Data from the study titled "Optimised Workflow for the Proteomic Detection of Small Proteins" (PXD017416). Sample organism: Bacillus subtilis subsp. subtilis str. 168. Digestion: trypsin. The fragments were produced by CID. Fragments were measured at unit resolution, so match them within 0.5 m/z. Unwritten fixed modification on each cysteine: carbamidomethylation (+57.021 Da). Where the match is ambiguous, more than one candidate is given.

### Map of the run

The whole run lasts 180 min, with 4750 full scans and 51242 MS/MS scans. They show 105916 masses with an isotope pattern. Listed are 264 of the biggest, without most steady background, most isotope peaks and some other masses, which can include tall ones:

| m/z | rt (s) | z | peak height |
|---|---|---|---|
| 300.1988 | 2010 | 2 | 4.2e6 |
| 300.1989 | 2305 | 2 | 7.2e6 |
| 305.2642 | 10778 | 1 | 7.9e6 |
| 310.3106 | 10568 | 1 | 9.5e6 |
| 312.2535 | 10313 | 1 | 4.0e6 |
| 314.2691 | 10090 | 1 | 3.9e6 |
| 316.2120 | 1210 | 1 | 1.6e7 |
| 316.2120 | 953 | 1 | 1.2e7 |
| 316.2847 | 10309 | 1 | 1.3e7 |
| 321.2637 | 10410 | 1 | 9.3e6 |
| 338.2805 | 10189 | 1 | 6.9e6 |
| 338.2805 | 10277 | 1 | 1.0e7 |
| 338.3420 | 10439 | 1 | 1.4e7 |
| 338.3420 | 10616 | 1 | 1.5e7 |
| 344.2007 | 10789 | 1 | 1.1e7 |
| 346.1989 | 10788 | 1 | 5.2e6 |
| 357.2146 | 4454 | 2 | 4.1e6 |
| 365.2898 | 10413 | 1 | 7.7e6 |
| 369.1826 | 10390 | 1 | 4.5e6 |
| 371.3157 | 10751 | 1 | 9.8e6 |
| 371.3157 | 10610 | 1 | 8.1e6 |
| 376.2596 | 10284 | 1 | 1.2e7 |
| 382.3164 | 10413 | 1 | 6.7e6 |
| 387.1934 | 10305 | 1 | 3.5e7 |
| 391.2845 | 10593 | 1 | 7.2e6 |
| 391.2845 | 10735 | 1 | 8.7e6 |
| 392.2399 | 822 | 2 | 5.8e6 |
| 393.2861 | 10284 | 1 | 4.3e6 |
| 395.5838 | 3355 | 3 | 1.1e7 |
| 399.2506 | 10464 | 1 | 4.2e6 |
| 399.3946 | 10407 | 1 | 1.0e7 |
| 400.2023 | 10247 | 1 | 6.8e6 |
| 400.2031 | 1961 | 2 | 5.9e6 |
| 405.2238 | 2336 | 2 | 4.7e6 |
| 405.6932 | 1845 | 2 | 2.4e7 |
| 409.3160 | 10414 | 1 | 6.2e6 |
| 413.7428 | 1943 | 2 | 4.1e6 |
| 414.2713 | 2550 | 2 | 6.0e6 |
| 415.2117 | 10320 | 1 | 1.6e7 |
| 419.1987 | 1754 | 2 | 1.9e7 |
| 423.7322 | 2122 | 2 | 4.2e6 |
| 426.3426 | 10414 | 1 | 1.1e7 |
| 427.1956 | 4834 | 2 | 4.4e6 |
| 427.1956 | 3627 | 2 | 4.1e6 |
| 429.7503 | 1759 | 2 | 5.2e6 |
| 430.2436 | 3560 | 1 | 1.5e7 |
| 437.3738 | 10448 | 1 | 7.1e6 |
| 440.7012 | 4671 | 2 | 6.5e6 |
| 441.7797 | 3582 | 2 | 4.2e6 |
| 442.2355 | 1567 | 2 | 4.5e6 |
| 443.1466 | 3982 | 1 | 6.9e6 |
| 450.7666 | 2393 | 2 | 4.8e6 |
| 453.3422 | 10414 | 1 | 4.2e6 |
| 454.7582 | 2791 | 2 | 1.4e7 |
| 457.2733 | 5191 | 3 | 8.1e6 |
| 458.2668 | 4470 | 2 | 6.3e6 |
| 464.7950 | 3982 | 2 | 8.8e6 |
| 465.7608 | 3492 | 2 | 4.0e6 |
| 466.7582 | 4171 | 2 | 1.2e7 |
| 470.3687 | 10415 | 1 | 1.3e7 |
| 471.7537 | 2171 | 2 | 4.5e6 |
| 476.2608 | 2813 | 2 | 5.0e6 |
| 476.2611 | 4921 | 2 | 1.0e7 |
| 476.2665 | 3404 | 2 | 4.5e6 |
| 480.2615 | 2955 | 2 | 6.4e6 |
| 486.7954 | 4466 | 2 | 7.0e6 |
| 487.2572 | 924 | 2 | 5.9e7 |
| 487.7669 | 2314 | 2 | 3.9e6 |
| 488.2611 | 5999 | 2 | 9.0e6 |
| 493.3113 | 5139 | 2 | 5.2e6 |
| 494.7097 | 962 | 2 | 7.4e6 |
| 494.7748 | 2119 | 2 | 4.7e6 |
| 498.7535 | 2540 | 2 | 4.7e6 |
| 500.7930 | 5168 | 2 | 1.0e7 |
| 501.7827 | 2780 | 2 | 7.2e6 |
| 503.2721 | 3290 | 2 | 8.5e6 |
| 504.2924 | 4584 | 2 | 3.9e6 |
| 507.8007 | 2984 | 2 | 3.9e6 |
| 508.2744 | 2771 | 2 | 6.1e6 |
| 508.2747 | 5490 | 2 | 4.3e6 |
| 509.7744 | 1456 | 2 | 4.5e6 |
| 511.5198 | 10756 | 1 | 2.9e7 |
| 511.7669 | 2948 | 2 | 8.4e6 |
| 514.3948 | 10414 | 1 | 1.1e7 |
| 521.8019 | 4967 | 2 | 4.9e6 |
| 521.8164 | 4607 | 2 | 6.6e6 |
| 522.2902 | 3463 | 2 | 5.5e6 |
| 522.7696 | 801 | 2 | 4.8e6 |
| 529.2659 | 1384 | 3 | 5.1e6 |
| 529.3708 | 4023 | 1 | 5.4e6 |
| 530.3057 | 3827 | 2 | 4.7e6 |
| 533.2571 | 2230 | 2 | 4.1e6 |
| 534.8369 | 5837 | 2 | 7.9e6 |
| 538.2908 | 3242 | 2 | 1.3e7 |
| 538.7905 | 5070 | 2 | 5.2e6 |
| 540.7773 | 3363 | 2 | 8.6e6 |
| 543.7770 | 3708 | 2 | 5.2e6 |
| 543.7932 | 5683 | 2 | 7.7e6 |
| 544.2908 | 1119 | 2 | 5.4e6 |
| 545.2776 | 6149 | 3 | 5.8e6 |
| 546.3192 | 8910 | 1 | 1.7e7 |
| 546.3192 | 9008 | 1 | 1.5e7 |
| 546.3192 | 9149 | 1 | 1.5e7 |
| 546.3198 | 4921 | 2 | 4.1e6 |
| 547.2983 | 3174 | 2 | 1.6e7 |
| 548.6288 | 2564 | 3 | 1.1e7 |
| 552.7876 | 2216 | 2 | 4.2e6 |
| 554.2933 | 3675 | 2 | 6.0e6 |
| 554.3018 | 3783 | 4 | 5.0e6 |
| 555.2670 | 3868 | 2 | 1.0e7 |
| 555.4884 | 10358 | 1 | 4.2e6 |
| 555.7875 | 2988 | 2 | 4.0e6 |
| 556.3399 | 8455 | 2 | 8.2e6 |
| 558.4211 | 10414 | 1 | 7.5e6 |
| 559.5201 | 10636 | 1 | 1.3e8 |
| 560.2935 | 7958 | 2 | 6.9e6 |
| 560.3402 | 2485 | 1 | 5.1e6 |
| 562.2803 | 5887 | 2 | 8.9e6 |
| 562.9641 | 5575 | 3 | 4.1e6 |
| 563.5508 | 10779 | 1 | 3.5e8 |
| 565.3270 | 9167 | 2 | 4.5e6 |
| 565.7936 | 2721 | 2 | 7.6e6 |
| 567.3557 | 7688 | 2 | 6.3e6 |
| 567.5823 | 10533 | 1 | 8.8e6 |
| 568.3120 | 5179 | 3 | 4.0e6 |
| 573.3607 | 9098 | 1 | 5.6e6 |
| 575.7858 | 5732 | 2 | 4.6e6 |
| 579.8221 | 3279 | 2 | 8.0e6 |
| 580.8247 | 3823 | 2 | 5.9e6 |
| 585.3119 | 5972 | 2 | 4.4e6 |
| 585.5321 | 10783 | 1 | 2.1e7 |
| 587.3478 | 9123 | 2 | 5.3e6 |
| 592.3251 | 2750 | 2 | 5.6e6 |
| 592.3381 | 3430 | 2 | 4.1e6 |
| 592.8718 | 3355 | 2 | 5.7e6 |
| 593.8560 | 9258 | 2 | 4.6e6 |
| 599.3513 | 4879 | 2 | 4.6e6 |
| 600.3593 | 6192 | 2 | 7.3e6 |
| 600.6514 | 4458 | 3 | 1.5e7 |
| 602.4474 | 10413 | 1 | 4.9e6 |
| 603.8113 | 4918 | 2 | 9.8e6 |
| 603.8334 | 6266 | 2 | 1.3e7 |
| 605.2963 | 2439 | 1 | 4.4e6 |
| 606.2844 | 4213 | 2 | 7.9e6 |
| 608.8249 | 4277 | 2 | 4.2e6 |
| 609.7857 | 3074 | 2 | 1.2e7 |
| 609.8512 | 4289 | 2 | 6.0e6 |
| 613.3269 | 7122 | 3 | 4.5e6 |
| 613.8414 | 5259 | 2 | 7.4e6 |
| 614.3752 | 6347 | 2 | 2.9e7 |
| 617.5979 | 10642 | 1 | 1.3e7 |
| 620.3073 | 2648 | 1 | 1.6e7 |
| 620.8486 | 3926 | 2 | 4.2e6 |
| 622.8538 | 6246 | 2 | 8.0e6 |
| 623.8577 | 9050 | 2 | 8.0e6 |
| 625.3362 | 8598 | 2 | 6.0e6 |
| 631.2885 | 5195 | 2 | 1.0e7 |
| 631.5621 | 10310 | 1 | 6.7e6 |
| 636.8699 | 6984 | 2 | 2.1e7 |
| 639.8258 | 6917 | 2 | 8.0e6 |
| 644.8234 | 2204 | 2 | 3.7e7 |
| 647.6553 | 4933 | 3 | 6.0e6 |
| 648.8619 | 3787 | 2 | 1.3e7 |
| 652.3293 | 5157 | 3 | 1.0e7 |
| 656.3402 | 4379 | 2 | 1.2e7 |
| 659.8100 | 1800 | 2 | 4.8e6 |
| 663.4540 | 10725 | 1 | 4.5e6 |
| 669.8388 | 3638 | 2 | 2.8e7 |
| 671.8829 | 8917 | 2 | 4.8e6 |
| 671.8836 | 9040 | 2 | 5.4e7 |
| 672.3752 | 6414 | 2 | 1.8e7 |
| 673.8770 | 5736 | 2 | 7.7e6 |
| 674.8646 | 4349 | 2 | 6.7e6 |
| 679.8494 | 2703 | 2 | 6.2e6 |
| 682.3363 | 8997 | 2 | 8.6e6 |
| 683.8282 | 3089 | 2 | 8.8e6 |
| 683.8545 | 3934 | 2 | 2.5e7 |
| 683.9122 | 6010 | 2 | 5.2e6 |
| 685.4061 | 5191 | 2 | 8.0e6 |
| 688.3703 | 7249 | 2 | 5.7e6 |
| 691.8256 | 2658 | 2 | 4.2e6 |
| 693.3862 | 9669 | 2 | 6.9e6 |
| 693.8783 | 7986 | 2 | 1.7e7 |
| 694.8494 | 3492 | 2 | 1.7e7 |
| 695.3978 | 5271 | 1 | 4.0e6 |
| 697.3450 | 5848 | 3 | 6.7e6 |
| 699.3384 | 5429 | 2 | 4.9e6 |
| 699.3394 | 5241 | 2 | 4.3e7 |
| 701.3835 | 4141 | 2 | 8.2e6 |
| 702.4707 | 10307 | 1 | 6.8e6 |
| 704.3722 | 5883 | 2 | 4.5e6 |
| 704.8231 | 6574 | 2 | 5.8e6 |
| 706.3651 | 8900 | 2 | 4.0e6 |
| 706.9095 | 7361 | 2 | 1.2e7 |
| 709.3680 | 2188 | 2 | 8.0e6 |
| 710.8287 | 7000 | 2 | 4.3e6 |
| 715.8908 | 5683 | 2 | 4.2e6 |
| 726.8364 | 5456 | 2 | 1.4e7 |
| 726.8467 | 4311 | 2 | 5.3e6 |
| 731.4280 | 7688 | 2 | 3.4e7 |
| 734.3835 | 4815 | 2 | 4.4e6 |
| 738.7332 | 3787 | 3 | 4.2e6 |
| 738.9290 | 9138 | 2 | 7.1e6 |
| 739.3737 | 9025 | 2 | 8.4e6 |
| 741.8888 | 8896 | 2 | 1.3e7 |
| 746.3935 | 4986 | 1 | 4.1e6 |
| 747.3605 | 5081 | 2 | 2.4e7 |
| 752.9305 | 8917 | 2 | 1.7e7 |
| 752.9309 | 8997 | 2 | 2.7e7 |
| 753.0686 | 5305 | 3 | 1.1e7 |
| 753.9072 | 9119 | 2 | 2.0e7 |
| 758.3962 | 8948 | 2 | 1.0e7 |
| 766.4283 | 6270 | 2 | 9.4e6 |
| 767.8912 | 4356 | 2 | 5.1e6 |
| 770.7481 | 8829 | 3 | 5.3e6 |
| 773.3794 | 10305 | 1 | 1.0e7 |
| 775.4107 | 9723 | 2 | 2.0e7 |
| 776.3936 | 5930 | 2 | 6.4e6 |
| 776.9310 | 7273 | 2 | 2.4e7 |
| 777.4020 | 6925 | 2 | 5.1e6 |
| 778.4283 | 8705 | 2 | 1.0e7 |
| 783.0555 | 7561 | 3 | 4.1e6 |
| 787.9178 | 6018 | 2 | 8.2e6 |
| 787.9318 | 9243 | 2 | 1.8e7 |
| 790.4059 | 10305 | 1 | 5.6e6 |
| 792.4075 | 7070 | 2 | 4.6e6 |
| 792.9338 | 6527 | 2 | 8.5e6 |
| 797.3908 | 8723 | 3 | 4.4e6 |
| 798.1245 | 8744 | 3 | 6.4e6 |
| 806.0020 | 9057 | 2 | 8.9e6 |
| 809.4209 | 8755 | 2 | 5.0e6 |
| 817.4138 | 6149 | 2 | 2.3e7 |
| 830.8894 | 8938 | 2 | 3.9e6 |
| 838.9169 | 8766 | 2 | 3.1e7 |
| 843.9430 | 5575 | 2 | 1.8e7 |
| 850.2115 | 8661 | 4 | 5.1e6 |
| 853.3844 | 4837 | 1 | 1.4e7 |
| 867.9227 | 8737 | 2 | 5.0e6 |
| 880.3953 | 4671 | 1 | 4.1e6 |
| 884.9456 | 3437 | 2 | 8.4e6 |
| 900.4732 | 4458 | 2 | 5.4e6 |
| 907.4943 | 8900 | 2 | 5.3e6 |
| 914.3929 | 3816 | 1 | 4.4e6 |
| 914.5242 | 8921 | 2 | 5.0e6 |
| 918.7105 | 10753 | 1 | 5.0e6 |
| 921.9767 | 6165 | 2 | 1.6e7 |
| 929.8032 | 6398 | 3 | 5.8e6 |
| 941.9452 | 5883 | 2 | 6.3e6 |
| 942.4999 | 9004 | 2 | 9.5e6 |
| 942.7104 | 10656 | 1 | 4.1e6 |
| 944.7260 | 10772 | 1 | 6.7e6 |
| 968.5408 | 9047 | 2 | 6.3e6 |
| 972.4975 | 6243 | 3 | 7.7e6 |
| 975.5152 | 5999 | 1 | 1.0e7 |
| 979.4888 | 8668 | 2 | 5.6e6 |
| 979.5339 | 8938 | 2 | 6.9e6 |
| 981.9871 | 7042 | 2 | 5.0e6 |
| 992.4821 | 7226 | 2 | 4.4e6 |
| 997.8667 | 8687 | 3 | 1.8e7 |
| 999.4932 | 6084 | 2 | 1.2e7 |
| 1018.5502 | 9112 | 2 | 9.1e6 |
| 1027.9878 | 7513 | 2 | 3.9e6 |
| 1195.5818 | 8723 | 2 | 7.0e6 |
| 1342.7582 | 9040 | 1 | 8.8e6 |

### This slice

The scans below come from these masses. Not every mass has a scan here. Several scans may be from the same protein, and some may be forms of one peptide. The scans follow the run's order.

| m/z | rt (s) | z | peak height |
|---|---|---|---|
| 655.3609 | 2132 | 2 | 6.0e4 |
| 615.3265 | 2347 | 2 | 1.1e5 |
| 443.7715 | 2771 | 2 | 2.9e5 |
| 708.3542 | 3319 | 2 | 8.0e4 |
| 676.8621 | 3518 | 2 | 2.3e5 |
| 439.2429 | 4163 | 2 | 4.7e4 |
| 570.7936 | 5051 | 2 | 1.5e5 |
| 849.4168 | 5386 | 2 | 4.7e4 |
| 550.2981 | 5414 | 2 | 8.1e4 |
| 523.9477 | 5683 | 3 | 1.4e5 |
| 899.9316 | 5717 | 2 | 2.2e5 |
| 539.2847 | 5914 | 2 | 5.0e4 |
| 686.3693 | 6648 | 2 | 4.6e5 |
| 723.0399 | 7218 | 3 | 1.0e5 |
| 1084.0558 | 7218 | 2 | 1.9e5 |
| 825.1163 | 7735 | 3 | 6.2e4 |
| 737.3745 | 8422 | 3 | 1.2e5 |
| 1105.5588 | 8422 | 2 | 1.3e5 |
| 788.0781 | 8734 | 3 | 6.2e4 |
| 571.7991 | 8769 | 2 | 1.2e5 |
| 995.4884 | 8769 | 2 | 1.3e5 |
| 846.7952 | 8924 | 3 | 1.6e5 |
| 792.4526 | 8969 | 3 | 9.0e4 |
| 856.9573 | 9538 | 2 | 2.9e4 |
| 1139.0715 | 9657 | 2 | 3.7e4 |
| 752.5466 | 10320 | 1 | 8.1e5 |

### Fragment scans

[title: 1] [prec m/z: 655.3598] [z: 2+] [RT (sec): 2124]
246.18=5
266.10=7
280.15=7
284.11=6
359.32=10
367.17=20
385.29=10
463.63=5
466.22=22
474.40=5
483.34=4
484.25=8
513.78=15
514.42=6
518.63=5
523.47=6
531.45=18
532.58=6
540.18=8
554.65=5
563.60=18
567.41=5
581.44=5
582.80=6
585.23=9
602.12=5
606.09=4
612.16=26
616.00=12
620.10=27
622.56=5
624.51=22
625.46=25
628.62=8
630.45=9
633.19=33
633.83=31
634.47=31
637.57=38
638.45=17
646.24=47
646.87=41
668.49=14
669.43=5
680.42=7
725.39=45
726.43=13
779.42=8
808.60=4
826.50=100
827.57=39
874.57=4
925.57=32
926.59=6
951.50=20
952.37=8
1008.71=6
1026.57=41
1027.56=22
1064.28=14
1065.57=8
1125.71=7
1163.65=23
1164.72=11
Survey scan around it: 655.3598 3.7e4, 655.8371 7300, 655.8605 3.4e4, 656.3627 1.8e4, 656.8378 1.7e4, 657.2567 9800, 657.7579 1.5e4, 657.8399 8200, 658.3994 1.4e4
Potential peptides:
1. SPVTVTGHGDIVK | very strong, 99%
Annotation: y2+ (246.18), y3+ (359.32), y4+ (474.40), y5+ (531.45), y6+ (668.49), y7+ (725.39), y8+ (826.50), y9+ (925.57), y10+ (1026.57), y10++ (513.78), y11+ (1125.71), y11++ (563.60), y12++ (612.16), b3+ (284.11), b4+ (385.29), b5+ (484.25), b6+ (585.23), b8+ (779.42), b10+ (951.50), b12+ (1163.65), y10-H2O+ (1008.71), b3-H2O+ (266.10), b4-H2O+ (367.17), b5-H2O+ (466.22), b6-H2O+ (567.41), prec-H2O++ (646.24), y5+ 13C (532.58), y6+ 13C (669.43), y7+ 13C (726.43), y8+ 13C (827.57), y9+ 13C (926.59), b10+ 13C (952.37), y10+ 13C (1027.56), b12+ 13C (1164.72)

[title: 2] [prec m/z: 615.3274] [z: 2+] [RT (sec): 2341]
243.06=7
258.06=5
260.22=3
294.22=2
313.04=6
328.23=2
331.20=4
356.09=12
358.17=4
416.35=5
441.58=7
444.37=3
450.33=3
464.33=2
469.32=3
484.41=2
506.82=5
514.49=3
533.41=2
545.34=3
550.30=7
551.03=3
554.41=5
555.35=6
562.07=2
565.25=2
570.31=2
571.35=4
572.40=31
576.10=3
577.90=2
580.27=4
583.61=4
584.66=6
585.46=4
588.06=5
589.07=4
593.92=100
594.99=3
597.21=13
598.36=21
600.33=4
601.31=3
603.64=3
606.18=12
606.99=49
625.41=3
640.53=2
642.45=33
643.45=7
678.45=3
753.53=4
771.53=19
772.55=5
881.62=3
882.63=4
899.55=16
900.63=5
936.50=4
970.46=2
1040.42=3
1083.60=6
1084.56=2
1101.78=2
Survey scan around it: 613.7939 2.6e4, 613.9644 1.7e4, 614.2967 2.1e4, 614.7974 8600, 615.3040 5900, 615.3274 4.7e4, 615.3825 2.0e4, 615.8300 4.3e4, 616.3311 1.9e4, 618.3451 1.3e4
Potential peptides:
1. (carb)-SSIQEPERLK | strong, 85%
Annotation: y2+ (260.22), y3+ (416.35), y4+ (545.34), y5+ (642.45), y6+ (771.53), y7+ (899.55), y7++ (450.33), y8++ (506.82), b3+ (331.20), b8+ (970.46), b9+ (1083.60), y5-NH3+ (625.41), y6-H2O+ (753.53), y7-H2O+ (881.62), b5-H2O+ (570.31), b5-NH3+ (571.35), prec-H2O++ (606.18), y5+ 13C (643.45), y6+ 13C (772.55), y7+ 13C (900.63), b9+ 13C (1084.56)

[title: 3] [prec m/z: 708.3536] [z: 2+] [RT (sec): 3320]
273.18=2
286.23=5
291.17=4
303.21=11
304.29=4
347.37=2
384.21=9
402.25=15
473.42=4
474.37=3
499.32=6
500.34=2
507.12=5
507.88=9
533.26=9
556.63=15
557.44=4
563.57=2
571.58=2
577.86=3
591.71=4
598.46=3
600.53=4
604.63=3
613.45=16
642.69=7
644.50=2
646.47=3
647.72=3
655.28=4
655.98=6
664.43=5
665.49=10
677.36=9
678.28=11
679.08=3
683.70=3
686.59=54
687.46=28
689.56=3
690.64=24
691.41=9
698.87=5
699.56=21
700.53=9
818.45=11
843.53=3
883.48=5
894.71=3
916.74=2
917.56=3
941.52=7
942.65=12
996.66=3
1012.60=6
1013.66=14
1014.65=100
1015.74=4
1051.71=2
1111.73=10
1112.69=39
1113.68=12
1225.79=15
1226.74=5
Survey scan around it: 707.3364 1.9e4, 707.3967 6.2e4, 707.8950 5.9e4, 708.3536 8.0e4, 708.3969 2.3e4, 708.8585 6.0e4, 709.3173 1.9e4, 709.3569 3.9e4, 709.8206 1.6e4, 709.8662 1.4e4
Potential peptides:
1. TDGQPVDGISVAEK | very strong, 99%
Annotation: y3+ (347.37), y5+ (533.26), y6+ (646.47), y8+ (818.45), y9+ (917.56), y10+ (1014.65), y10++ (507.88), y12++ (600.53), b4+ (402.25), b5+ (499.32), b6+ (598.46), b9+ (883.48), y10-H2O+ (996.66), b4-H2O+ (384.21), a12+ (1112.69), prec-H2O++ (699.56), b5+ 13C (500.34), y10+ 13C (1015.74)

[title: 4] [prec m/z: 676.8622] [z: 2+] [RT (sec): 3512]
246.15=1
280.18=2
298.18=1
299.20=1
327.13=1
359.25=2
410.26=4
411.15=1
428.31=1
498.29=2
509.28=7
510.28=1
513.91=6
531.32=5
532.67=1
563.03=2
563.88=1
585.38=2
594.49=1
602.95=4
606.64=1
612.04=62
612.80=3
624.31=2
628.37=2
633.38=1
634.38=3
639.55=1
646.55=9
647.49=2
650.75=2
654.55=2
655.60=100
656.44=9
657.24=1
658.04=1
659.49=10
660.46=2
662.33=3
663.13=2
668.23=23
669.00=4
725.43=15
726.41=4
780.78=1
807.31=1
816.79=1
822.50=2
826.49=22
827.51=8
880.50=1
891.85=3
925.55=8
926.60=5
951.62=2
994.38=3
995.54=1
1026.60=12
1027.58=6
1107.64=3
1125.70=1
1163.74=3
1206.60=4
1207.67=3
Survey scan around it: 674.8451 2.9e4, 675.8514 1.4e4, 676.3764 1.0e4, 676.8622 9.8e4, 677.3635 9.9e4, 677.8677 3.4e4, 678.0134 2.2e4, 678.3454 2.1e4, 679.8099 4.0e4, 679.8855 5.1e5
Relative to scan 1, this peptide measures about 43.00 Da heavier. The peaks in common include that scan's y3+, y5+, y7+, y8+, y9+, y10+, y10++ and y12++. Shifted by that mass: that scan's b6+ to 628.37, b10+ to 994.38, b12+ to 1206.60.
Potential peptides:
1. (carb)-SPVTVTGHGDIVK | moderate, 80%
Annotation: y3+ (359.25), y5+ (531.32), y7+ (725.43), y8+ (826.49), y9+ (925.55), y10+ (1026.60), y10++ (513.91), y12++ (612.04), b6+ (628.37), b10+ (994.38), b12+ (1206.60), y12-H2O++ (602.95), b4-H2O+ (410.26), b5-H2O+ (509.28), b4-H2O+ 13C (411.15), b5-H2O+ 13C (510.28), y7+ 13C (726.41), y8+ 13C (827.51), y9+ 13C (926.60), b10+ 13C (995.54), y10+ 13C (1027.58), b12+ 13C (1207.67)

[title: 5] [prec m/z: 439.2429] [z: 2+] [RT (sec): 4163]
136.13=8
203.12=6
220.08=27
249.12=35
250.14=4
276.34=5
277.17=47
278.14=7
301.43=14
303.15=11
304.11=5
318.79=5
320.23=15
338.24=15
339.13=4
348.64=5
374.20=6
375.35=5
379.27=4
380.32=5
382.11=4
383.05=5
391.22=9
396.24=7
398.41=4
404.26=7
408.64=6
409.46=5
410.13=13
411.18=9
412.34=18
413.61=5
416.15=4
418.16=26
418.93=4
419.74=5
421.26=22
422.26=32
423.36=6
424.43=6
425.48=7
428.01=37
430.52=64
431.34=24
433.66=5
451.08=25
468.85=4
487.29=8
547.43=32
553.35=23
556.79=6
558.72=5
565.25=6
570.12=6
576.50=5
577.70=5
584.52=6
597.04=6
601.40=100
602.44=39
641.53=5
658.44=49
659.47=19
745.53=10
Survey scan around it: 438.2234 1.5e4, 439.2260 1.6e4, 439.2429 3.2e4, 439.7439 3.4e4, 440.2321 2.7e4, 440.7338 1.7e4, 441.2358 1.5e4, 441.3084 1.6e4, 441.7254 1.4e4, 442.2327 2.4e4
Potential peptides:
1. YLPLK(carb)SN | strong, 90%
Annotation: y2+ (220.08), y3+ (391.22), y5+ (601.40), y5++ (301.43), b2+ (277.17), b5+ (658.44), b6+ (745.53), y2-NH3+ (203.12), a2+ (249.12), prec-H2O++ (430.52), y5+ 13C (602.44), b5+ 13C (659.47)

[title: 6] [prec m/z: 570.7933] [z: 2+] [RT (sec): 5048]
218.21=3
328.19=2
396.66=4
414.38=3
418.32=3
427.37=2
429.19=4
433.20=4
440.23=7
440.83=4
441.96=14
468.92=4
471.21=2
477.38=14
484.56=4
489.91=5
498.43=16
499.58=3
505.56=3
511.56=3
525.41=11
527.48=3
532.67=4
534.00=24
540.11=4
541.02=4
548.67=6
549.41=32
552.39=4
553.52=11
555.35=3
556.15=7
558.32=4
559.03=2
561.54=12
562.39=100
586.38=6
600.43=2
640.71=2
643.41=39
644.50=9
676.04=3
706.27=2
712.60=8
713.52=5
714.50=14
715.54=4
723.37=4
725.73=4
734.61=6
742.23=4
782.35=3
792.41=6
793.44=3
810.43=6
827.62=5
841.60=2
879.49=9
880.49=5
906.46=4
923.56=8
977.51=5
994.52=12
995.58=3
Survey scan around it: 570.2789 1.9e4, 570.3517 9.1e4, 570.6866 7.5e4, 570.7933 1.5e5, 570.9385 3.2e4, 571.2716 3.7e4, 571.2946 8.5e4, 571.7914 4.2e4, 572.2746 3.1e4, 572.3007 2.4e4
Potential peptides:
1. (carb)-RNDFFSLAK | strong, 85%
Annotation: y2+ (218.21), y4+ (418.32), y6+ (712.60), y7+ (827.62), b3+ (429.19), b5+ (723.37), b7+ (923.56), b8+ (994.52), b4-H2O+ (558.32), b6-H2O+ (792.41), b7-NH3+ (906.46), b8-NH3+ (977.51), b8+ 13C (995.58)

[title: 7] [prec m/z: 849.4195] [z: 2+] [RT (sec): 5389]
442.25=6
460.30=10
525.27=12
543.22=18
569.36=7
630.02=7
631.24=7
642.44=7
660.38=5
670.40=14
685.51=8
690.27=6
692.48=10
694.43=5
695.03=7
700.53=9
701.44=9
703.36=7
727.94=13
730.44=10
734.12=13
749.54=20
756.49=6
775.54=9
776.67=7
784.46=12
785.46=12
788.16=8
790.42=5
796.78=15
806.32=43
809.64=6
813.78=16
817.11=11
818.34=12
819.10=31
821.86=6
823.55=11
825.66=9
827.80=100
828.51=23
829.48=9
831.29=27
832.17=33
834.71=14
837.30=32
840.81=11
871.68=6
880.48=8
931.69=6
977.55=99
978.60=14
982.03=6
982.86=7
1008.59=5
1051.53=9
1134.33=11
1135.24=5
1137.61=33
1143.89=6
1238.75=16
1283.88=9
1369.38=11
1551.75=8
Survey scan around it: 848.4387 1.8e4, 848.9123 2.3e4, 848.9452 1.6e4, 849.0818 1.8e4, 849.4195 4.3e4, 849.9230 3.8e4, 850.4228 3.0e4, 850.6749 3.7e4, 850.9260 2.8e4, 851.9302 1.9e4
Potential peptides:
1. (carb)-SLDTTCPMGPVLVHK | strong, 85%
Annotation: y6+ (692.48), y7+ (749.54), y8+ (880.48), y9+ (977.55), y10+ (1137.61), y10++ (569.36), y11+ (1238.75), y12++ (670.40), y13++ (727.94), y14++ (784.46), b4+ (460.30), b7+ (818.34), b14+ (1551.75), y14-H2O++ (775.54), b4-H2O+ (442.25), b5-H2O+ (543.22), b6-H2O+ (703.36), a7+ (790.42), y9+ 13C (978.60)

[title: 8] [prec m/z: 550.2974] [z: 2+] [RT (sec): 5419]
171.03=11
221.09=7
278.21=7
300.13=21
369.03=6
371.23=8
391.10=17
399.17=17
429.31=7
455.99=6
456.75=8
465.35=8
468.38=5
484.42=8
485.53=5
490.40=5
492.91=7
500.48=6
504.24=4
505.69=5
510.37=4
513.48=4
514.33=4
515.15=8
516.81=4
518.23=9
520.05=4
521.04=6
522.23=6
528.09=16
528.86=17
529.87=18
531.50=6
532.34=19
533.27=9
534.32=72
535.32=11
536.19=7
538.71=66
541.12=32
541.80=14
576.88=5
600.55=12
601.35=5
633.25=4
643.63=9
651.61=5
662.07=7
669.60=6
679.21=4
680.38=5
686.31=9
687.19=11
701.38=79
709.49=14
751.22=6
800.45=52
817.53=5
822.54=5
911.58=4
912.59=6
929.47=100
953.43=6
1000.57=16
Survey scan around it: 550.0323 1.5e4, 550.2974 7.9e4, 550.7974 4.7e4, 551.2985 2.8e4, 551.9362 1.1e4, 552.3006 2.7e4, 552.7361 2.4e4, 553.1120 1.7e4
Potential peptides:
1. VAEVFYIMK | very strong, 99%
Annotation: y2+ (278.21), y3+ (391.10), y5+ (701.38), y6+ (800.45), y7+ (929.47), y7++ (465.35), y8+ (1000.57), b2+ (171.03), b3+ (300.13), b4+ (399.17), b6+ (709.49), b7+ (822.54), b8+ (953.43), y7-H2O+ (911.58), a4+ (371.23), a5+ (518.23), prec-H2O++ (541.12)

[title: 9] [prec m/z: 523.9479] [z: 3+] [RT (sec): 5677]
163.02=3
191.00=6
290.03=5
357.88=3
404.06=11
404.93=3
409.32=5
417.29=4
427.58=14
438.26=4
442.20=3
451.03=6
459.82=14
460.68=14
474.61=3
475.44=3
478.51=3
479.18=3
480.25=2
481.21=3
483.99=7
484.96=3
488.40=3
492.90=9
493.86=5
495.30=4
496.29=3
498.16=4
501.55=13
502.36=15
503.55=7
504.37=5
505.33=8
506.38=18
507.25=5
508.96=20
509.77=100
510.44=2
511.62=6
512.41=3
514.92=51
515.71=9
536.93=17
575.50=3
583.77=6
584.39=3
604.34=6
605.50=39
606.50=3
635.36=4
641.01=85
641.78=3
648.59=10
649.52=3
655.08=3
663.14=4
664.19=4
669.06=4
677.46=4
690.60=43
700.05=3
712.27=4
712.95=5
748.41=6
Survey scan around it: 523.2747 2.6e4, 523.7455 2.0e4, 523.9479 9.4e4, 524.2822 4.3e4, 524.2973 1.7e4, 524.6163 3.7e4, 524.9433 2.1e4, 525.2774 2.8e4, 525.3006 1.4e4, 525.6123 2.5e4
Potential peptides:
1. (carb)-FVAHARQLAEWAK | strong, 85%
Annotation: y5+ (604.34), y8++ (501.55), y9++ (536.93), y10++ (605.50), y11++ (641.01), y12++ (690.60), y12+++ (460.68), b1+ (191.00), b2+ (290.03), b4+ (498.16), a1+ (163.02), y3+ or y10+++ (404.06), b7++ or y11+++ (427.58)

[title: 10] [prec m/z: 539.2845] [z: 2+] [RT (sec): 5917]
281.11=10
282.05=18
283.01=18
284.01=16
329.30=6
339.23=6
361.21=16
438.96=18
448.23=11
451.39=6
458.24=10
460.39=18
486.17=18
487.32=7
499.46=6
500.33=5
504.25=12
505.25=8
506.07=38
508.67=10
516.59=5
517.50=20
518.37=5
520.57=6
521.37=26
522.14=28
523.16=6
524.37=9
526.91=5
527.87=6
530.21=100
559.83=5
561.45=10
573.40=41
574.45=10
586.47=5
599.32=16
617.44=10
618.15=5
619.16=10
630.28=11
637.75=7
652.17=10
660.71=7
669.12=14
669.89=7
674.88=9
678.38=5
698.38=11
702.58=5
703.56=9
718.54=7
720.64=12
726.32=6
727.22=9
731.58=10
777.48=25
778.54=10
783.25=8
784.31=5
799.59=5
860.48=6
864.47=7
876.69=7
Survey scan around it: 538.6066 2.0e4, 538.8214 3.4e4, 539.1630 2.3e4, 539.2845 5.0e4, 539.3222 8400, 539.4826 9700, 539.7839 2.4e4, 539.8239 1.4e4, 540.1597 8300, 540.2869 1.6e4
Potential peptides:
1. (carb)-DTSGLLMVAK | moderate, 65%
2. MDITITLDR | very weak, 5%
The evidence is split between these peptides.
Annotation (best match): y4+ (448.23), y5+ (561.45), y7+ (731.58), y9++ (460.39), b6+ (630.28), b8+ (860.48), prec-H2O++ (530.21)

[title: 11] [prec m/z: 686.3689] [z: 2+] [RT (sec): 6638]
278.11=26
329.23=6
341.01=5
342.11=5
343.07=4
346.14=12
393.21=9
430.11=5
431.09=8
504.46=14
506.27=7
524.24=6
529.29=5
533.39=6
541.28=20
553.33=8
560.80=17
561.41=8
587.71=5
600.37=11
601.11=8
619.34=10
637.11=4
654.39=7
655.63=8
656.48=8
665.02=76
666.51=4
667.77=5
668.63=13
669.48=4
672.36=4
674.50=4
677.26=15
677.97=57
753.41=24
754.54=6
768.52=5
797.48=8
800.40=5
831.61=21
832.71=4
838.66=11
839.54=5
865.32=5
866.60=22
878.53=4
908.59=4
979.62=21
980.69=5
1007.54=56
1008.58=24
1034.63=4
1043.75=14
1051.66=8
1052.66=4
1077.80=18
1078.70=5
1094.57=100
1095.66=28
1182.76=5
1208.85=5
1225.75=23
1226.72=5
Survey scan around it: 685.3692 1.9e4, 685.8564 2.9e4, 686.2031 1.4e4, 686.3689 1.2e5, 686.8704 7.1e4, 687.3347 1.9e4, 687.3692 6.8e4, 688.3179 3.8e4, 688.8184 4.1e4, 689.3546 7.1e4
Potential peptides:
1. (carb)-ERPDLVLLDMK | strong, 85%
Annotation: y2+ (278.11), y3+ (393.21), y4+ (506.27), y5+ (619.34), y7+ (831.61), y9+ (1043.75), y10++ (600.37), b2+ (329.23), b4+ (541.28), b5+ (654.39), b6+ (753.41), b7+ (866.60), b8+ (979.62), b9+ (1094.57), b10+ (1225.75), y10-NH3+ (1182.76), b4-NH3+ (524.24), prec-H2O++ (677.26), b6+ 13C (754.54), y7+ 13C (832.71), b8+ 13C (980.69), b9+ 13C (1095.66), b10+ 13C (1226.72)

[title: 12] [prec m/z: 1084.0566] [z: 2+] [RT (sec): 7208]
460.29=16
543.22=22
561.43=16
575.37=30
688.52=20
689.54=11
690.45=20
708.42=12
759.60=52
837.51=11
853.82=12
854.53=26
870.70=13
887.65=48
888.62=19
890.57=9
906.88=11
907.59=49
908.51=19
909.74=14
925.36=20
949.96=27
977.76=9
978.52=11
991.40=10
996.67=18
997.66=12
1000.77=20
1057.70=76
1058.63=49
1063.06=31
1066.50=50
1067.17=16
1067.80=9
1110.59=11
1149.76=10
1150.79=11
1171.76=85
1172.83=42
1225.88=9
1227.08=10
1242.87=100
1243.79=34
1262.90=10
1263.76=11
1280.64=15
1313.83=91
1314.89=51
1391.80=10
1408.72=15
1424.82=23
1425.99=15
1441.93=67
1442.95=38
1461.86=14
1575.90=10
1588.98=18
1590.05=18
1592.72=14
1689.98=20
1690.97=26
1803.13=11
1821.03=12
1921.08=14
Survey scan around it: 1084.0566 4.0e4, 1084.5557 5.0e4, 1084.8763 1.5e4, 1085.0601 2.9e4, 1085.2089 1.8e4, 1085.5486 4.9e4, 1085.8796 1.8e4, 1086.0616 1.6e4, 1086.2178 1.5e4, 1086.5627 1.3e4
Potential peptides:
1. EGYQTFQAANGLQALDIVTK | very strong, 99%
Annotation: y5+ (575.37), y6+ (688.52), y7+ (759.60), y8+ (887.65), y9+ (1000.77), y10+ (1057.70), y11+ (1171.76), y12+ (1242.87), y13+ (1313.83), y14+ (1441.93), y15+ (1588.98), y16+ (1689.98), y18++ (991.40), b7+ (854.53), b8+ (925.36), b9+ (996.67), b10+ (1110.59), b12+ (1280.64), b13+ (1408.72), b15+ (1592.72), b17+ (1821.03), b4-H2O+ (460.29), b5-H2O+ (561.43), b6-H2O+ (708.42), b7-NH3+ (837.51), b8-H2O+ (907.59), b9-H2O+ (978.52), b12-NH3+ (1263.76), b13-NH3+ (1391.80), b14-H2O+ (1461.86), b15-NH3+ (1575.90), y6+ 13C (689.54), y8+ 13C (888.62), b9+ 13C (997.66), y10+ 13C (1058.63), y11+ 13C (1172.83), y12+ 13C (1243.79), y13+ 13C (1314.89), y14+ 13C (1442.95), y15+ 13C (1590.05)

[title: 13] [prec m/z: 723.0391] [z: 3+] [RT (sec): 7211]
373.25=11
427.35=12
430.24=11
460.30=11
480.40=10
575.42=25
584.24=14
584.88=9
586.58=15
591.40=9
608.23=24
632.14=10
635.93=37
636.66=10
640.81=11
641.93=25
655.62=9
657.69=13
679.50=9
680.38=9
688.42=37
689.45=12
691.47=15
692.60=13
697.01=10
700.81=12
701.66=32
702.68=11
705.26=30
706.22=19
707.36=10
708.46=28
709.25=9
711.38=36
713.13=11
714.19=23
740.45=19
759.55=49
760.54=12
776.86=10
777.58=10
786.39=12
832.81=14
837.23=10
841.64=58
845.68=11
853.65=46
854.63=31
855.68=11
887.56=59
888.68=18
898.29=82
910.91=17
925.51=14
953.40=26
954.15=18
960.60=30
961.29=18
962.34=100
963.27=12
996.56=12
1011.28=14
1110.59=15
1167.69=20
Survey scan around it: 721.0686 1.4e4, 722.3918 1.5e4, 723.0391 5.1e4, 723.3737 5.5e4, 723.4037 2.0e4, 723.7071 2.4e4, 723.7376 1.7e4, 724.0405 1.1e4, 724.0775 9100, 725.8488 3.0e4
The same neutral mass as scan 12, at another charge and at about the same time. Shared peaks include that scan's b8+, b9+, b10+, y5+, y6+, y7+ and y8+.
Potential peptides:
1. EGYQTFQAANGLQALDIVTK | very strong, 99%
Annotation: y5+ (575.42), y6+ (688.42), y7+ (759.55), y8+ (887.56), y11++ (586.58), y13++ (657.69), b8+ (925.51), b9+ (996.56), b10+ (1110.59), b11+ (1167.69), b11++ (584.24), b12++ (640.81), b14++ (740.45), b18++ (960.60), b6-H2O+ (708.46), y4+ or b4-H2O+ (460.30), y16++ or b16-H2O++ (845.68), y6+ 13C (689.45), y7+ 13C (760.54), y8+ 13C (888.68)

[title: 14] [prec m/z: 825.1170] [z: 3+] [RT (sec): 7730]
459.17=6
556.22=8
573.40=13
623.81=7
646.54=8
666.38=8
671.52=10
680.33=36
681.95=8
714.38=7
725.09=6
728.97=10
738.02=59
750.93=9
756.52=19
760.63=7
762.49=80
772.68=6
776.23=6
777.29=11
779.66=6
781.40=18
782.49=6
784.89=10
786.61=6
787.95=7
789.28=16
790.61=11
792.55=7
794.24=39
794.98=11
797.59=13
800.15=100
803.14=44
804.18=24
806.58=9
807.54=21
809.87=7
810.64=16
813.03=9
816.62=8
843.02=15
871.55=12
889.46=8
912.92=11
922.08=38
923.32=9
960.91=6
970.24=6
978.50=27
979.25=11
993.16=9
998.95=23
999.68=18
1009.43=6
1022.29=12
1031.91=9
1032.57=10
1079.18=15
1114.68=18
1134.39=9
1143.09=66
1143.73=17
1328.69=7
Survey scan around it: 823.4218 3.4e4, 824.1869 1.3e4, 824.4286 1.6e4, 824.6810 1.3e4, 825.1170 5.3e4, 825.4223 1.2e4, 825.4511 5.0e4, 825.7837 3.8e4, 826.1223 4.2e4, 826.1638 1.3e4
Potential peptides:
1. FLRSGDKIDITIDPIGTLSNQIG | very strong, 99%
Annotation: y8+ (789.28), y10+ (999.68), y11+ (1114.68), y13+ (1328.69), b8++ (459.17), b9+ (1032.57), b10++ (573.40), b11++ (623.81), b12++ (680.33), b13++ (738.02), b15++ (843.02), b16++ (871.55), b17++ (922.08), b18++ (978.50), b19++ (1022.29), b20++ (1079.18), b21++ (1143.09), b21+++ (762.49), b22+++ (800.15), y7-H2O+ (714.38), b12-H2O++ (671.52), b13-H2O++ (728.97)

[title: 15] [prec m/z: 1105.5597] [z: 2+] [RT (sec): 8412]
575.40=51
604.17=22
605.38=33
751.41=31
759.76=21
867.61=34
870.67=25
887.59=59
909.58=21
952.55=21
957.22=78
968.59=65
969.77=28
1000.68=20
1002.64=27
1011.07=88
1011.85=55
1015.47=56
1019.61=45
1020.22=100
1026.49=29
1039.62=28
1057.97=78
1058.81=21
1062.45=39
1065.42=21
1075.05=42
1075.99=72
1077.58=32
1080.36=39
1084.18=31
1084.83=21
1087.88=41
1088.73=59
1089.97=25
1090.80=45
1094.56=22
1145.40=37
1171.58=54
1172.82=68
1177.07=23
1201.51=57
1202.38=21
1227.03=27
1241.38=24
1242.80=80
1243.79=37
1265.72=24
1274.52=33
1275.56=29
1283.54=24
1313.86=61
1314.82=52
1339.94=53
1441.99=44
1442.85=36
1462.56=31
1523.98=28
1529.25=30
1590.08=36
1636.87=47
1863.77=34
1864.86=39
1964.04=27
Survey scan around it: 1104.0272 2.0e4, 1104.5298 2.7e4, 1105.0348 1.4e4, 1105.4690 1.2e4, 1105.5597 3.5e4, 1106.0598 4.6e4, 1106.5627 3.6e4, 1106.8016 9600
Relative to scan 12, the neutral mass is about 43.01 Da heavier. Recurring here: scan 12's y7+, y8+, y9+, y10+, y11+, y12+, y13+ and y14+. Moved by the same mass: scan 12's b8+ to 968.59, b9+ to 1039.62.
Potential peptides:
1. (carb)-EGYQTFQAANGLQALDIVTK | strong, 85%
Annotation: y5+ (575.40), y7+ (759.76), y8+ (887.59), y9+ (1000.68), y10+ (1057.97), y11+ (1171.58), y12+ (1242.80), y13+ (1313.86), y14+ (1441.99), y17++ (909.58), y19++ (1019.61), b8+ (968.59), b9+ (1039.62), y8-NH3+ (870.67), y18-NH3+ (1964.04), b5-H2O+ (604.17), b5-NH3+ (605.38), b6-H2O+ (751.41), b8+ 13C (969.77), y10+ 13C (1058.81), y12+ 13C (1243.79), y13+ 13C (1314.82), y14+ 13C (1442.85)

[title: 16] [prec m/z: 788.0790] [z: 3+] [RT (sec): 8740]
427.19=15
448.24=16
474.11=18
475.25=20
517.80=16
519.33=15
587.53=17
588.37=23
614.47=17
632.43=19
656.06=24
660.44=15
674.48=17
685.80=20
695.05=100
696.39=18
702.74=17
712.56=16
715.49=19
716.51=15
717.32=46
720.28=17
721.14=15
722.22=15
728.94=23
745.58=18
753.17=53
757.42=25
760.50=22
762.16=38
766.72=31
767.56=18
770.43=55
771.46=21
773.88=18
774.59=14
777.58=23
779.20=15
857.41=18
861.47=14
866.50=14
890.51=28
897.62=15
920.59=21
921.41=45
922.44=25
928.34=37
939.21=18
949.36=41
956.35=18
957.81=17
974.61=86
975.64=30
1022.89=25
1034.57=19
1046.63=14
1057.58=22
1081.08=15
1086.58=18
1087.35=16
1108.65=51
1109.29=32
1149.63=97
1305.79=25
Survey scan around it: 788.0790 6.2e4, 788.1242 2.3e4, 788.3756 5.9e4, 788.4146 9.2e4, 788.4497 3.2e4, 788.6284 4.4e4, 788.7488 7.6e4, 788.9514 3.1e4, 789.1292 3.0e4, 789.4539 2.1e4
Potential peptides:
1. KLFELETIPGSLIECIAEGDK | very strong, 99%
Annotation: y4+ (448.24), y5+ (519.33), y6+ (632.43), y8+ (921.41), y9+ (1034.57), y9++ (517.80), y13++ (695.05), b6+ (760.50), b7+ (861.47), b8+ (974.61), b18++ (1022.89), b20++ (1108.65), b12-H2O++ (656.06), b13-H2O++ (712.56), b5-NH3+ or y6-H2O+ (614.47), b8+ 13C (975.64)

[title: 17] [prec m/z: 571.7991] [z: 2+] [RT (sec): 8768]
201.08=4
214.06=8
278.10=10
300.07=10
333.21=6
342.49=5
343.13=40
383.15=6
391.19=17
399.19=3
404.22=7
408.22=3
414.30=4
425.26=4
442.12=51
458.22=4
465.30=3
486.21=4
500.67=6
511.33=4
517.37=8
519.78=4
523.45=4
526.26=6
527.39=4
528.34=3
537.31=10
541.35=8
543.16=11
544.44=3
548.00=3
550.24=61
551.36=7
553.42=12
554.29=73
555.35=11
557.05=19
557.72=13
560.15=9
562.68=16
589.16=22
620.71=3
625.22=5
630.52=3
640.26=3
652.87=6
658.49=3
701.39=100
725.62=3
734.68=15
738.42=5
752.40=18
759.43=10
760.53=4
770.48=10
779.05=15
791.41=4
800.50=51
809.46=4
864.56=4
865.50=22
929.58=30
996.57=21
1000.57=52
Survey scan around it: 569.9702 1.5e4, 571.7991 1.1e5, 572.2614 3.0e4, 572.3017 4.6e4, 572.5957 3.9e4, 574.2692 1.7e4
Against scan 8, the neutral mass is about 43.00 Da heavier. Shared peaks include scan 8's y2+, y3+, y5+, y6+, y7+, y7++ and y8+. Moved by the same mass: that scan's b2+ to 214.06, b3+ to 343.13, b4+ to 442.12, b6+ to 752.40, b7+ to 865.50.
Potential peptides:
1. (carb)-VAEVFYIMK | strong, 90%
Annotation: y2+ (278.10), y3+ (391.19), y4+ (554.29), y5+ (701.39), y6+ (800.50), y7+ (929.58), y7++ (465.30), y8+ (1000.57), b2+ (214.06), b3+ (343.13), b4+ (442.12), b5+ (589.16), b6+ (752.40), b7+ (865.50), b8+ (996.57), y4-NH3+ (537.31), a4+ (414.30), prec-H2O++ (562.68), y4+ 13C (555.35)

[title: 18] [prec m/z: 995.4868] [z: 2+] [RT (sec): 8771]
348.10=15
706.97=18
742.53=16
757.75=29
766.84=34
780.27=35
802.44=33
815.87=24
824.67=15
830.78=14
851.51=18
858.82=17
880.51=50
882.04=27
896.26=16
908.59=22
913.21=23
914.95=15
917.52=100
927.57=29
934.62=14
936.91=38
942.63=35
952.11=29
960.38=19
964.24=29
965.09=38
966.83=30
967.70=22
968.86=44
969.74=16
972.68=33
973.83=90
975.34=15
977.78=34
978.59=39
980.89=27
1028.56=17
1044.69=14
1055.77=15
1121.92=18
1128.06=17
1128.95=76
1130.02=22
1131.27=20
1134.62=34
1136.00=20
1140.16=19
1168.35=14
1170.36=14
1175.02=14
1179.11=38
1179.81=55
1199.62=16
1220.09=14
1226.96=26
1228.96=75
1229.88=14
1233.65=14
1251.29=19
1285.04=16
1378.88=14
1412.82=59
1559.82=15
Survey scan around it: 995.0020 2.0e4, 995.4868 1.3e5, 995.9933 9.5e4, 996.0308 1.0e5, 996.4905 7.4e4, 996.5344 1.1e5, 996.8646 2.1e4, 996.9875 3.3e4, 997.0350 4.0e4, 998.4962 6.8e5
Potential peptides:
1. (carb)-LAPQDLARSCDAAFAEIV | weak, 40%
Annotation: y16++ (882.04), y17++ (917.52), b8+ (908.59), b13+ (1412.82), b13++ (706.97), b14+ (1559.82), b14++ (780.27), b17++ (936.91), b16++ or a8+ (880.51)

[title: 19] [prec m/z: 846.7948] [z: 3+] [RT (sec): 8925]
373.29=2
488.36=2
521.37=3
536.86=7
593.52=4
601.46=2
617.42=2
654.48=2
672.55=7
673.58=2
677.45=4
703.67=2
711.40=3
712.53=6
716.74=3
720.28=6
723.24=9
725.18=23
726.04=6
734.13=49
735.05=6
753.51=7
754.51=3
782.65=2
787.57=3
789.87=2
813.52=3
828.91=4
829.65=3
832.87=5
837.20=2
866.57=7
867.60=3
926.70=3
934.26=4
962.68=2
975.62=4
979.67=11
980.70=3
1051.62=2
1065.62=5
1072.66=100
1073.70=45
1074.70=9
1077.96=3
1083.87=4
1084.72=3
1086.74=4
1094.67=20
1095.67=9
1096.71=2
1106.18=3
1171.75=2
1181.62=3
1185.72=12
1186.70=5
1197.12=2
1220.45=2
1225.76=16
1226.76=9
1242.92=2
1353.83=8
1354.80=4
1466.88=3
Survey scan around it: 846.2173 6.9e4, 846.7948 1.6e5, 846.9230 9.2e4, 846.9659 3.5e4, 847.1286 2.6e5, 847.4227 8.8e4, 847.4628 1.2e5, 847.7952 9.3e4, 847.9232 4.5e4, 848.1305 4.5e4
Compared with scan 11, the neutral mass is about 1166.64 Da heavier. The peaks in common include scan 11's b6+, b7+, b8+, b9+ and b10+.
Potential peptides:
1. (carb)-ERPDLVLLDMKIPGMDGIEILK | moderate, 70%
Annotation: y3+ (373.29), y6+ (672.55), y7+ (787.57), y9+ (975.62), y9++ (488.36), y10+ (1072.66), y10++ (536.86), y11+ (1185.72), y11++ (593.52), y13++ (723.24), b6+ (753.51), b7+ (866.57), b8+ (979.67), b9+ (1094.67), b10+ (1225.76), b11+ (1353.83), b11++ (677.45), b12+ (1466.88), b12++ (734.13), b19++ (1083.87), b12-H2O++ (725.18), y6+ 13C (673.58), b6+ 13C (754.51), b8+ 13C (980.70), y10+ 13C (1073.70), b9+ 13C (1095.67), y11+ 13C (1186.70), b10+ 13C (1226.76), b11+ 13C (1354.80)

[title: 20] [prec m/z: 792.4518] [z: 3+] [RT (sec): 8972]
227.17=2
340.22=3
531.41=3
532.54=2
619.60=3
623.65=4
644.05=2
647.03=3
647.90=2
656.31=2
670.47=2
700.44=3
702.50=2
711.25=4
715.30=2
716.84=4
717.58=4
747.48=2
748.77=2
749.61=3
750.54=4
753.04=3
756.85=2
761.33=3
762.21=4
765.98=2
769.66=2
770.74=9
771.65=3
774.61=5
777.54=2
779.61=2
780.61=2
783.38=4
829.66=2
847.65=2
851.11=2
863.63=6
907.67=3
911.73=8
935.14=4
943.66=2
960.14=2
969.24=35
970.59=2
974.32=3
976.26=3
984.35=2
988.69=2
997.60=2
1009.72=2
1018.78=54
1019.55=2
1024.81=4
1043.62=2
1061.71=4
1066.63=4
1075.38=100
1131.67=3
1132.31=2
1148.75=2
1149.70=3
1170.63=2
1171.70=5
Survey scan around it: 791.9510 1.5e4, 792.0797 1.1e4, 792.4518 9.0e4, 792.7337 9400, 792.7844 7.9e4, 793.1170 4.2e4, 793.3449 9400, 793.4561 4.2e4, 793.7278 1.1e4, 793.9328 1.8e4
Potential peptides:
1. ILIVDDQYGIRILLNEVFNK | very strong, 99%
Annotation: y6+ (750.54), y7+ (863.63), y10++ (623.65), y15++ (911.73), y16++ (969.24), y17++ (1018.78), y18++ (1075.38), y19++ (1131.67), b2+ (227.17), b3+ (340.22), b11++ (644.05), b16++ (935.14)

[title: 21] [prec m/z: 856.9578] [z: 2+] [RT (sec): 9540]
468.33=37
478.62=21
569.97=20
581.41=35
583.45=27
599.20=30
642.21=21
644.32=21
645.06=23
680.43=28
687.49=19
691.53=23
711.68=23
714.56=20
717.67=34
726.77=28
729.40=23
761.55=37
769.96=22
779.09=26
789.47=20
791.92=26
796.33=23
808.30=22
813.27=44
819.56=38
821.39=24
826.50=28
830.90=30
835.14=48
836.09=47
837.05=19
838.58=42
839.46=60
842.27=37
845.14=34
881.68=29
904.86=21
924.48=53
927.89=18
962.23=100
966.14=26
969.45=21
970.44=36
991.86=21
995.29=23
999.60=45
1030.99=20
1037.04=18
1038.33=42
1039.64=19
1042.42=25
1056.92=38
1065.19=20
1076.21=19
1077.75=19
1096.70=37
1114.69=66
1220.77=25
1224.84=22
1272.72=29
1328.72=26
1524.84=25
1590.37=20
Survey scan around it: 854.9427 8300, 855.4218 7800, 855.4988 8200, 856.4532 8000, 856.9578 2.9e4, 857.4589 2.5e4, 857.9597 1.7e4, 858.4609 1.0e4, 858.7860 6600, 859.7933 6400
Potential peptides:
1. (carb)-IDITIDPIGTLSNQIG | weak, 40%
Annotation: y8+ (789.47), y10+ (999.60), y11+ (1114.69), y13+ (1328.72), b5+ (599.20), b6+ (714.56), b8+ (924.48), b14+ (1524.84), b4-H2O+ (468.33), b5-H2O+ (581.41)

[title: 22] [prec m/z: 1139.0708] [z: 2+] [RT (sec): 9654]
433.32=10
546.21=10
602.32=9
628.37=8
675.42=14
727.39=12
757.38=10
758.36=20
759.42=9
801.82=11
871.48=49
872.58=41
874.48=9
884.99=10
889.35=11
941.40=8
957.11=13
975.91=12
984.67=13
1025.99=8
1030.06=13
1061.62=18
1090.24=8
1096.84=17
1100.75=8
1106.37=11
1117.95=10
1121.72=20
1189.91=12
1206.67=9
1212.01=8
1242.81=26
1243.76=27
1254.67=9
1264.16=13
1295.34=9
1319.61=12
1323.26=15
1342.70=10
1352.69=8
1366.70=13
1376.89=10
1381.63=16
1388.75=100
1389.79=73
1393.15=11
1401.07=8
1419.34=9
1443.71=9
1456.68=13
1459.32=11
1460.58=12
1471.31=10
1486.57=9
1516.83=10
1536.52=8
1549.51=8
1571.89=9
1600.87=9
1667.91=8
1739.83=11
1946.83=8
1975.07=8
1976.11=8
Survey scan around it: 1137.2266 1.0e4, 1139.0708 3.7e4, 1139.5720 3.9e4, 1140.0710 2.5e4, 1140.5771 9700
Potential peptides:
1. (carb)-LFELETIPGSLIECIAEGDK | weak, 40%
Annotation: y13+ (1388.75), b3+ (433.32), b4+ (546.21), b5+ (675.42), b7+ (889.35), b11+ (1243.76), b6-H2O+ (758.36), b7-H2O+ (871.48), b6-H2O+ 13C (759.42), y13+ 13C (1389.79)

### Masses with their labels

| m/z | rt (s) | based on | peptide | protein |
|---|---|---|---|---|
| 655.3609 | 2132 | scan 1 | SPVTVTGHGDIVK | yisK |
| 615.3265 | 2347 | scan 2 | (carb)-SSIQEPERLK | yisK |
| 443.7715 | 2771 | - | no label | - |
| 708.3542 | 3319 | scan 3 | TDGQPVDGISVAEK | yjdI |
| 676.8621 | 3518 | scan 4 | (carb)-SPVTVTGHGDIVK (uncertain) | yisK, if the peptide is right |
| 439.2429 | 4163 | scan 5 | YLPLK(carb)SN | spo0F |
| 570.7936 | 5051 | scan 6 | (carb)-RNDFFSLAK | rapB |
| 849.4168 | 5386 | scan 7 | (carb)-SLDTTCPMGPVLVHK | yisK |
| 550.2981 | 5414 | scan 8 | VAEVFYIMK | rapB |
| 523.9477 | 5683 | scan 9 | (carb)-FVAHARQLAEWAK | yisK |
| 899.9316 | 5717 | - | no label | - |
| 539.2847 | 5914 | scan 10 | (carb)-DTSGLLMVAK (uncertain) | ylyB, if the peptide is right |
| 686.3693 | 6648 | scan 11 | (carb)-ERPDLVLLDMK | spo0F |
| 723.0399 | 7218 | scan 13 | EGYQTFQAANGLQALDIVTK | spo0F |
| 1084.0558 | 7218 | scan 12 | EGYQTFQAANGLQALDIVTK | spo0F |
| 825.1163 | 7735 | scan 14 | FLRSGDKIDITIDPIGTLSNQIG | yisK |
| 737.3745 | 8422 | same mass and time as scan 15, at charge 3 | (carb)-EGYQTFQAANGLQALDIVTK | spo0F |
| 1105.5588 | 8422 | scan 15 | (carb)-EGYQTFQAANGLQALDIVTK | spo0F |
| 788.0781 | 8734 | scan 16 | KLFELETIPGSLIECIAEGDK | yisK |
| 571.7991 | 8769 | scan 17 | (carb)-VAEVFYIMK | rapB |
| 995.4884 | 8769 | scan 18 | (carb)-LAPQDLARSCDAAFAEIV (only a guess) | yjdI, if the peptide is right |
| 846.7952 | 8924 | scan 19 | (carb)-ERPDLVLLDMKIPGMDGIEILK (uncertain) | spo0F, if the peptide is right |
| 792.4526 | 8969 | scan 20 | ILIVDDQYGIRILLNEVFNK | spo0F |
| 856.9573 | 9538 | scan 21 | (carb)-IDITIDPIGTLSNQIG (only a guess) | yisK, if the peptide is right |
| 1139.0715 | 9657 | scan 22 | (carb)-LFELETIPGSLIECIAEGDK (only a guess) | yisK, if the peptide is right |
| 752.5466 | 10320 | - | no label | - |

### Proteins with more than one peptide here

- Scans 1, 2, 7, 9, 14 and 16: 6 peptides of Oxaloacetate tautomerase YisK (yisK, O06724). These scans cover residues 32-65, 124-136, 197-221 and 279-301 of its 301 residues. Scans 4, 21 and 22 may belong here too.
- Scans 5, 11, 12, 13, 15 and 20: 4 peptides of Sporulation initiation phosphotransferase F (spo0F, P06628). These scans cover residues 6-56 and 118-124 of its 124 residues. Scan 19 may belong here too.
- Scans 6, 8 and 17: 2 peptides of Response regulator aspartate phosphatase B (rapB, P70962). These scans cover residues 146-154 and 293-301 of its 377 residues.